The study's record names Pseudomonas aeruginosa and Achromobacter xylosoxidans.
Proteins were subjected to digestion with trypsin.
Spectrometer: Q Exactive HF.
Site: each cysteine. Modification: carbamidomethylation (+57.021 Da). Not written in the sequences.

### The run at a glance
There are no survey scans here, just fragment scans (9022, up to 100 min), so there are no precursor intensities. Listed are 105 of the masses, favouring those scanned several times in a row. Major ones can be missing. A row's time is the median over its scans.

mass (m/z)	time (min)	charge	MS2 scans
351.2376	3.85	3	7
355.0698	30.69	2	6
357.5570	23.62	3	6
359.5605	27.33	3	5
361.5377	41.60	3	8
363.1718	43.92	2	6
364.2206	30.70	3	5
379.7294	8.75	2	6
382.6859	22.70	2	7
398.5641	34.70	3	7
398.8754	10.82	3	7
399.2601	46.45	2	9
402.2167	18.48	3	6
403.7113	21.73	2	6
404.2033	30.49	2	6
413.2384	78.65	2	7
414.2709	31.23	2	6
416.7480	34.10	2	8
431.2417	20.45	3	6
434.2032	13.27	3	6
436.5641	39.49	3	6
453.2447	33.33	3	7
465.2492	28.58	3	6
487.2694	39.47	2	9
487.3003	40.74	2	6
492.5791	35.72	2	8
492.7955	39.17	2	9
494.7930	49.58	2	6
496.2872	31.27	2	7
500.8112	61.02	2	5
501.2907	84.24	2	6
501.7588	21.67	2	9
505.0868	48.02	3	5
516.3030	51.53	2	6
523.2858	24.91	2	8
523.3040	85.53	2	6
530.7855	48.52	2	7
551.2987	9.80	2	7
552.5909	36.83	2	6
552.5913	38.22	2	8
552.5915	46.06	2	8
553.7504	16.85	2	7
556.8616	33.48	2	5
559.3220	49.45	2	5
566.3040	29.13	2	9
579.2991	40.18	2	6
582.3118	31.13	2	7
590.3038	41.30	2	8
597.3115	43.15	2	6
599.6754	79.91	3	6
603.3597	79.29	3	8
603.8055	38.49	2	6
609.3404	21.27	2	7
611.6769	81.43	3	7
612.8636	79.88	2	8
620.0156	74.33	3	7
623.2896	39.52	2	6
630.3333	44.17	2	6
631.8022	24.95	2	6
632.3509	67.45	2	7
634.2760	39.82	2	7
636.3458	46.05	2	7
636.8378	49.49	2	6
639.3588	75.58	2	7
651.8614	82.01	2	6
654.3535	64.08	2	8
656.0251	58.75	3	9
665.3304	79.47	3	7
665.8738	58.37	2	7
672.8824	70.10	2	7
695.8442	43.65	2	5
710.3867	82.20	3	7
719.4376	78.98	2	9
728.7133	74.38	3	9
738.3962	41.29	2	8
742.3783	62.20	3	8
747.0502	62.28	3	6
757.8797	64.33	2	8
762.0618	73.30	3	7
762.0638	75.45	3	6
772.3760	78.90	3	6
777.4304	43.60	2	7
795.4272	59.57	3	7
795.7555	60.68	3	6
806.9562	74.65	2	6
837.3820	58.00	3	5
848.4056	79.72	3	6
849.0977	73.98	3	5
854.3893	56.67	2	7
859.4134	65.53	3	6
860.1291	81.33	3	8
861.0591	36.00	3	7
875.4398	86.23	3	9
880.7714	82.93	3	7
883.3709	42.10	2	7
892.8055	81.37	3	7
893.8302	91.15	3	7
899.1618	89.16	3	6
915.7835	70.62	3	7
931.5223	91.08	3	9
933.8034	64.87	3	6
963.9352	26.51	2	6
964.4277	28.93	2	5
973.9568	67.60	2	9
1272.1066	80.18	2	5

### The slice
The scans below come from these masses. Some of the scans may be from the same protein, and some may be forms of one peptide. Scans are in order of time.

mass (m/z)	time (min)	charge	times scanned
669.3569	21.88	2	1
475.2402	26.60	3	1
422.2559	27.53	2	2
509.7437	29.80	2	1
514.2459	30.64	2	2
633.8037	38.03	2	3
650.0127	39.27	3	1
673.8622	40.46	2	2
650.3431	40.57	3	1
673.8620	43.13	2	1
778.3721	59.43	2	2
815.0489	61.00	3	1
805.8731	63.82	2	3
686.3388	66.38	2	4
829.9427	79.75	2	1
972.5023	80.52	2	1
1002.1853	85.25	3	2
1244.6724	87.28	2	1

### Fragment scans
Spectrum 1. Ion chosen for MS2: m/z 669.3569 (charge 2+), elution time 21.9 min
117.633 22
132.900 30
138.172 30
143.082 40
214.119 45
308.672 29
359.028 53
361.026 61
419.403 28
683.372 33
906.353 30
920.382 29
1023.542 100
Assigned peaks:
683.372 y(7)
1023.542 y(11)
143.082 b(2)
214.119 b(3)
Suggested sequence: AAATPATAPAAEAPK (prob. 90%)
From: Dihydrolipoyllysine-residue succinyltransferase component of 2-oxoglutarate dehydrogenase complex (odhB, A0A0M9IV47, Alcaligenes xylosoxydans)

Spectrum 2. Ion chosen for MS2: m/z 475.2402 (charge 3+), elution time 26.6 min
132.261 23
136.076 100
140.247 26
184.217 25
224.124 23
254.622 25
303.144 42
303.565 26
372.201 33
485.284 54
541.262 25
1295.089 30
Assigned peaks:
541.262 y(5)
372.201 b(3)
485.284 b(4)
136.076 imm(Y)
Suggested sequence: RTNLYAYGSYSK with an M+1 precursor (prob. 85%)
From: Porin (O9570_02580, A0A9W5AC69, Alcaligenes xylosoxydans)

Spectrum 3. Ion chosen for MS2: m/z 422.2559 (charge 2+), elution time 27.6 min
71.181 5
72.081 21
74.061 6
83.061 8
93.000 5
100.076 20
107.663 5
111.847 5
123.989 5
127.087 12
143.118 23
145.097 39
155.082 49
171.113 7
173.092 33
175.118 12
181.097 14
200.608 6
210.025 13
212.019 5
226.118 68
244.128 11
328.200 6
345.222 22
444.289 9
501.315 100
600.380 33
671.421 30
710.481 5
Assigned peaks:
175.118 y(1)
345.222 y(3)
444.289 y(4)
501.315 y(5)
600.380 y(6)
671.421 y(7)
173.092 b(2)
244.128 b(3)
328.200 y(3)-NH3
155.082 b(2)-H2O
226.118 b(3)-H2O
145.097 a(2)
143.118 AV-CO internal
171.113 AV internal
72.081 imm(V)
74.061 imm(T)
Suggested sequence: ATAVGVGLR (prob. 99%)
From: Porin (O9570_02580, A0A9W5AC69, Alcaligenes xylosoxydans)

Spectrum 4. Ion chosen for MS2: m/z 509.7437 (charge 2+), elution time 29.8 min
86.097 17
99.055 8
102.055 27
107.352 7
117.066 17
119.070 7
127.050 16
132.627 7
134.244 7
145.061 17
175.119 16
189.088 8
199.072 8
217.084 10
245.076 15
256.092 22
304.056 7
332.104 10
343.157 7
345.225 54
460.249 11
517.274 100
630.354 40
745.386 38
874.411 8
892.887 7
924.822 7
Assigned peaks:
175.119 y(1)
345.225 y(3)
460.249 y(4)
517.274 y(5)
630.354 y(6)
745.386 y(7)
145.061 b(2)
127.050 b(2)-H2O
256.092 b(3)-H2O
117.066 a(2)
189.088 SE-CO internal
199.072 SE-H2O internal
217.084 SE internal
245.076 ED internal
86.097 imm(L/I)
102.055 imm(E)
Suggested sequence: GSEDLGDGLR (prob. 99%)
From: Porin (O9570_02580, A0A9W5AC69, Alcaligenes xylosoxydans)

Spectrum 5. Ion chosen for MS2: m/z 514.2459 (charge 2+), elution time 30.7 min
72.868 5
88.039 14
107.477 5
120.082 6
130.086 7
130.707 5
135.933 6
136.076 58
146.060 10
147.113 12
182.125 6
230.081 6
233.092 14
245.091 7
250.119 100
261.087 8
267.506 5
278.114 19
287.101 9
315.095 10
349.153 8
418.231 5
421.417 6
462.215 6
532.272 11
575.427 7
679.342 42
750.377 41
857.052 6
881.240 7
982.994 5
Assigned peaks:
147.113 y(1)
418.231 y(4)
532.272 y(5)
679.342 y(6)
750.377 y(7)
278.114 b(2)
349.153 b(3)
130.086 y(1)-NH3
261.087 b(2)-NH3
250.119 a(2)
287.101 NDG internal
88.039 imm(D)
120.082 imm(F)
136.076 imm(Y)
Suggested sequence: NYAFNDGVK (prob. 99%)
From: Porin (O9570_02580, A0A9W5AC69, Alcaligenes xylosoxydans)

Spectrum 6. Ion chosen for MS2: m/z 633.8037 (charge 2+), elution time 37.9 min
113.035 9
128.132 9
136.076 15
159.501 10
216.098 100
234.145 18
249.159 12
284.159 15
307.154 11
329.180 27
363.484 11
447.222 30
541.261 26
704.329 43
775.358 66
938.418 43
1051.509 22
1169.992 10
Assigned peaks:
234.145 y(2)
541.261 y(5)
704.329 y(6)
775.358 y(7)
938.418 y(8)
1051.509 y(9)
216.098 b(2)
329.180 b(3)
136.076 imm(Y)
Suggested sequence: TNLYAYGSYSK (prob. 99%)
From: Porin (O9570_02580, A0A9W5AC69, Alcaligenes xylosoxydans)

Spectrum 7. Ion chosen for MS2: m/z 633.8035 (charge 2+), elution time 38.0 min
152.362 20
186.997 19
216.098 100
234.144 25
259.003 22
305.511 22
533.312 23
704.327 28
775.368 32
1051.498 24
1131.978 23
Same precursor as scan 6 and at about the same time. The peaks in common include scan 6's b(2), y(2), y(6), y(7) and y(9).
Assigned peaks:
234.144 y(2)
704.327 y(6)
775.368 y(7)
1051.498 y(9)
216.098 b(2)
Suggested sequence: TNLYAYGSYSK (prob. 90%)
From: Porin (O9570_02580, A0A9W5AC69, Alcaligenes xylosoxydans)

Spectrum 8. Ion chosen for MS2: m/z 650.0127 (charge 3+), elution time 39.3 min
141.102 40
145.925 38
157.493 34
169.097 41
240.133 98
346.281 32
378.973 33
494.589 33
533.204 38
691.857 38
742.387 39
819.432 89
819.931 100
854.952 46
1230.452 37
Assigned peaks:
742.387 y(6)
819.432 y(15)²⁺
854.952 y(16)²⁺
169.097 b(2)
240.133 b(3)
141.102 a(2)
819.931 y(15)²⁺ isotope
Suggested sequence: APAAPAPTTLSLDGRPEQR (prob. 60%)
From: Dihydrolipoyllysine-residue succinyltransferase component of 2-oxoglutarate dehydrogenase complex (odhB, A0A0M9IV47, Alcaligenes xylosoxydans), if the peptide is right

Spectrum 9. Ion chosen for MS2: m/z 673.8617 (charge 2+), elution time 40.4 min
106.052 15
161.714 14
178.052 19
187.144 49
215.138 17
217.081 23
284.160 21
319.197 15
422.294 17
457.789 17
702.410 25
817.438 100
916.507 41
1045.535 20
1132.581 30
Assigned peaks:
817.438 y(7)
916.507 y(8)
1132.581 y(10)
215.138 b(2)
187.144 a(2)
217.081 ES internal
Suggested sequence: TLESVSGGWRVR (prob. 90%)
From: FAD-binding oxidoreductase (O9570_06255, A0A9X3KVU6, Alcaligenes xylosoxydans)

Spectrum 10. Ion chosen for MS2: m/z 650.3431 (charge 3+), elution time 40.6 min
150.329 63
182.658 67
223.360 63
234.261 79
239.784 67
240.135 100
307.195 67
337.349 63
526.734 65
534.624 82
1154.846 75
Assigned peaks: none
Suggested sequence: no peptide assigned

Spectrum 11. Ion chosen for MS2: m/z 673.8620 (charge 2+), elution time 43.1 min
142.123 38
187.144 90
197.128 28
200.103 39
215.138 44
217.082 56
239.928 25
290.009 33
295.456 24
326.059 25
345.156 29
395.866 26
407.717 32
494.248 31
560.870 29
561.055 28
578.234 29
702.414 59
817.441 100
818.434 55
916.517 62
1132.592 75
Same precursor as scan 9, but 3 min later. Recurring here: that scan's b(2), y(7), y(8) and y(10).
Assigned peaks:
817.441 y(7)
916.517 y(8)
1132.592 y(10)
215.138 b(2)
197.128 b(2)-H2O
187.144 a(2)
217.082 ES internal
Suggested sequence: TLESVSGGWRVR (prob. 90%)
From: FAD-binding oxidoreductase (O9570_06255, A0A9X3KVU6, Alcaligenes xylosoxydans)

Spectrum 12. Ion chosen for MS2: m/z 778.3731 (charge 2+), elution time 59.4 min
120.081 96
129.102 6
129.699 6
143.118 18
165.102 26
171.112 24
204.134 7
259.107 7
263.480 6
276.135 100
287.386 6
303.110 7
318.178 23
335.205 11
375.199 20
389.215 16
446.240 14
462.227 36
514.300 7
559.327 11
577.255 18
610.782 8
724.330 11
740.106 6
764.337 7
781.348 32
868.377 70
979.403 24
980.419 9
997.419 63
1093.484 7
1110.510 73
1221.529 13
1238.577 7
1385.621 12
Assigned peaks:
204.134 y(2)
375.199 y(4)
462.227 y(5)
577.255 y(6)
724.330 y(7)
781.348 y(8)
868.377 y(9)
997.419 y(10)
1110.510 y(11)
1385.621 y(13)
171.112 b(2)
318.178 b(3)
446.240 b(4)
559.327 b(5)
1238.577 b(12)
129.102 y(1)-H2O
979.403 y(10)-H2O
1093.484 y(11)-NH3
610.782 y(12)-H2O²⁺
1221.529 b(12)-NH3
143.118 a(2)
276.135 FQ internal
389.215 FQL internal
120.081 imm(F)
Suggested sequence: AVFQLESGFDSGNGK (prob. 99%)
From: Porin (O9570_02580, A0A9W5AC69, Alcaligenes xylosoxydans)

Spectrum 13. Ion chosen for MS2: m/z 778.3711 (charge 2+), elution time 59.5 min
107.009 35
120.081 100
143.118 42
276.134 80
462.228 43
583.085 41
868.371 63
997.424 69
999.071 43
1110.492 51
The same precursor as scan 12 and at about the same time. Recurring here: scan 12's y(5), y(9), y(10) and y(11).
Assigned peaks:
462.228 y(5)
868.371 y(9)
997.424 y(10)
1110.492 y(11)
143.118 a(2)
276.134 FQ internal
120.081 imm(F)
Suggested sequence: AVFQLESGFDSGNGK (prob. 90%)
From: Porin (O9570_02580, A0A9W5AC69, Alcaligenes xylosoxydans)

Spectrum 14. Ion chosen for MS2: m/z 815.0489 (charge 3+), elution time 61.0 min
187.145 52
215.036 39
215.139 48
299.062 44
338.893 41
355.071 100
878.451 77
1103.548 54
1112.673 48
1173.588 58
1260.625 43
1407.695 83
Assigned peaks:
1173.588 y(10)
1260.625 y(11)
1407.695 y(12)
215.139 b(2)
187.145 a(2)
Suggested sequence: LTGDDATM(+15.99)NVFSAGYTYDLSKR with an M+2 precursor (prob. 60%)
From: Porin (O9570_02580, A0A9W5AC69, Alcaligenes xylosoxydans), if the peptide is right

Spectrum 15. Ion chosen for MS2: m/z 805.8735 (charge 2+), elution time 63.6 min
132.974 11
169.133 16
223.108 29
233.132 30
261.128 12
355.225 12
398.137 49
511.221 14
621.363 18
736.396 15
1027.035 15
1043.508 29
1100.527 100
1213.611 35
Assigned peaks:
621.363 y(5)
736.396 y(6)
1043.508 y(9)
1100.527 y(10)
1213.611 y(11)
398.137 b(3)
511.221 b(4)
223.108 a(2)
233.132 M(+15.99)I-CO internal
261.128 M(+15.99)I internal
Suggested sequence: SYM(+15.99)IGGSYDFEVVK (prob. 90%)
From: Porin (O9570_02580, A0A9W5AC69, Alcaligenes xylosoxydans)

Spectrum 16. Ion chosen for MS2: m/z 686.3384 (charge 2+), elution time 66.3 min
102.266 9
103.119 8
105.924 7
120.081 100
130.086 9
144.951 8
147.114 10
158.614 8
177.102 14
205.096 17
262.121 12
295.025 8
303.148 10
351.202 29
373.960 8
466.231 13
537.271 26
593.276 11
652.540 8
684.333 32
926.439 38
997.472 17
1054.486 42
Assigned peaks:
147.114 y(1)
351.202 y(3)
466.231 y(4)
537.271 y(5)
684.333 y(6)
926.439 y(8)
997.472 y(9)
1054.486 y(10)
130.086 y(1)-NH3
177.102 GF-CO internal
205.096 GF internal
262.121 GFG internal
120.081 imm(F)
Suggested sequence: LGFGANQFADGFK (prob. 99%)
From: Porin (O9570_02580, A0A9W5AC69, Alcaligenes xylosoxydans)

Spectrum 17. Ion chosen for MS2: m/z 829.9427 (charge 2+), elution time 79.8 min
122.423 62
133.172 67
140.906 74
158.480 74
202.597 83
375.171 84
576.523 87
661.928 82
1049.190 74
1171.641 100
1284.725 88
Assigned peaks:
1171.641 y(10)
1284.725 y(11)
375.171 b(3)
Suggested sequence: M(+15.99)NLIAILEQEEIAR (prob. 60%)
From: Large ribosomal subunit protein bL19 (rplS, A0A0A5J983, Alcaligenes xylosoxydans), if the peptide is right

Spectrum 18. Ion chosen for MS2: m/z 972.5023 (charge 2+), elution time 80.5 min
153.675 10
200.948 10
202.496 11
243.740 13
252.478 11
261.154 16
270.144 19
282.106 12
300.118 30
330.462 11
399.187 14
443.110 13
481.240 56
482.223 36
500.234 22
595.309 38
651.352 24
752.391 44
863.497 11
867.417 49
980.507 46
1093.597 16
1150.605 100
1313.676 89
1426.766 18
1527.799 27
Assigned peaks:
261.154 y(2)
481.240 y(4)
651.352 y(6)
752.391 y(7)
867.417 y(8)
980.507 y(9)
1093.597 y(10)
1150.605 y(11)
1313.676 y(12)
1426.766 y(13)
1527.799 y(14)
300.118 b(3)-H2O
399.187 b(4)-H2O
500.234 b(5)-H2O
Suggested sequence: ETSVTLYGIIDTGIGYNK (prob. 99%)
From: Porin (O9570_02580, A0A9W5AC69, Alcaligenes xylosoxydans)

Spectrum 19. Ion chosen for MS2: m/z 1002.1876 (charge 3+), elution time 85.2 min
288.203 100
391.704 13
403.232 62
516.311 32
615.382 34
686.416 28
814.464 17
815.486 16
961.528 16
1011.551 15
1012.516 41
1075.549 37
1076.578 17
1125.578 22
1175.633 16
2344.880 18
Assigned peaks:
288.203 y(2)
403.232 y(3)
516.311 y(4)
615.382 y(5)
686.416 y(6)
814.464 y(7)
961.528 y(8)
1075.549 y(9)
1012.516 b(9)
1125.578 b(10)
1011.551 y(9)-CH4SO
Suggested sequence: LLQSQQENAILTTFNEVNM(+15.99)QAVIDLR (prob. 90%)
From: Dihydrolipoyllysine-residue succinyltransferase component of 2-oxoglutarate dehydrogenase complex (odhB, A0A0M9IV47, Alcaligenes xylosoxydans)

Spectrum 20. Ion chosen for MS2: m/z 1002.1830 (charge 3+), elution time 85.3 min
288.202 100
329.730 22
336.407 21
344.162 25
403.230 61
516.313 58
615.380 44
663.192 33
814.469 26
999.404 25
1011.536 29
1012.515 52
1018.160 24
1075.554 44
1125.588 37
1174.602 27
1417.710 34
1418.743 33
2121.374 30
Same precursor as scan 19 and at about the same time. Recurring here: that scan's b(9), b(10), y(2), y(3), y(4), y(5), y(7) and y(9).
Assigned peaks:
288.202 y(2)
403.230 y(3)
516.313 y(4)
615.380 y(5)
814.469 y(7)
1075.554 y(9)
1417.710 y(12)
1012.515 b(9)
1125.588 b(10)
Suggested sequence: LLQSQQENAILTTFNEVNM(+15.99)QAVIDLR (prob. 90%)
From: Dihydrolipoyllysine-residue succinyltransferase component of 2-oxoglutarate dehydrogenase complex (odhB, A0A0M9IV47, Alcaligenes xylosoxydans)

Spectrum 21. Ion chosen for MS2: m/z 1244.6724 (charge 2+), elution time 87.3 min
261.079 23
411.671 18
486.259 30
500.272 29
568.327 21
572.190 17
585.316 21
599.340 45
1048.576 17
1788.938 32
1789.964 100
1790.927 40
Assigned peaks:
1048.576 y(9)
1788.938 y(16)
500.272 b(5)
599.340 b(6)
Suggested sequence: AITDVVVPQLSESVSEATLLTWK with an M+2 precursor (prob. 60%)
From: Dihydrolipoyllysine-residue succinyltransferase component of 2-oxoglutarate dehydrogenase complex (odhB, A0A0M9IV47, Alcaligenes xylosoxydans), if the peptide is right

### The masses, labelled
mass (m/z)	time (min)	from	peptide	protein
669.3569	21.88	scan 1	AAATPATAPAAEAPK	odhB
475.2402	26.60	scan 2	RTNLYAYGSYSK with an M+1 precursor	Porin (A0A9W5AC69)
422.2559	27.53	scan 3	ATAVGVGLR	Porin (A0A9W5AC69)
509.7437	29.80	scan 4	GSEDLGDGLR	Porin (A0A9W5AC69)
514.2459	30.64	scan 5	NYAFNDGVK	Porin (A0A9W5AC69)
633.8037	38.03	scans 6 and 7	TNLYAYGSYSK	Porin (A0A9W5AC69)
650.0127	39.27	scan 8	APAAPAPTTLSLDGRPEQR (uncertain)	odhB, if the peptide is right
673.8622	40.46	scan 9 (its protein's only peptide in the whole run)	TLESVSGGWRVR	FAD-binding oxidoreductase (A0A9X3KVU6) (rests on one peptide)
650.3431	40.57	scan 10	unlabelled	-
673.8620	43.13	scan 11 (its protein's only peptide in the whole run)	TLESVSGGWRVR	FAD-binding oxidoreductase (A0A9X3KVU6) (rests on one peptide)
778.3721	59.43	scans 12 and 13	AVFQLESGFDSGNGK	Porin (A0A9W5AC69)
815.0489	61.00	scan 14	LTGDDATM(+15.99)NVFSAGYTYDLSKR with an M+2 precursor (uncertain)	Porin (A0A9W5AC69), if the peptide is right
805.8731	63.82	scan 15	SYM(+15.99)IGGSYDFEVVK	Porin (A0A9W5AC69)
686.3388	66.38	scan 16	LGFGANQFADGFK	Porin (A0A9W5AC69)
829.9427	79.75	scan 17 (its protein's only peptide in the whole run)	M(+15.99)NLIAILEQEEIAR (uncertain)	rplS, if the peptide is right (rests on one peptide)
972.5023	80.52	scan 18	ETSVTLYGIIDTGIGYNK	Porin (A0A9W5AC69)
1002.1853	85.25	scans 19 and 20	LLQSQQENAILTTFNEVNM(+15.99)QAVIDLR	odhB
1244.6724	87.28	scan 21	AITDVVVPQLSESVSEATLLTWK with an M+2 precursor (uncertain)	odhB, if the peptide is right

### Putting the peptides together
- Scans 1, 19 and 20: 2 peptides of Dihydrolipoyllysine-residue succinyltransferase component of 2-oxoglutarate dehydrogenase complex (odhB, A0A0M9IV47, Alcaligenes xylosoxydans). These scans cover residues 83-97 and 197-222 of its 410 residues. Scans 8 and 21 may belong here too.
- Scans 2, 3, 4, 5, 6, 7, 12, 13, 15, 16 and 18: 9 peptides of Porin (O9570_02580, A0A9W5AC69, Alcaligenes xylosoxydans). These scans cover residues 21-38, 67-91, 243-256, 290-302 and 355-384 of its 387 residues. Scan 14 may belong here too.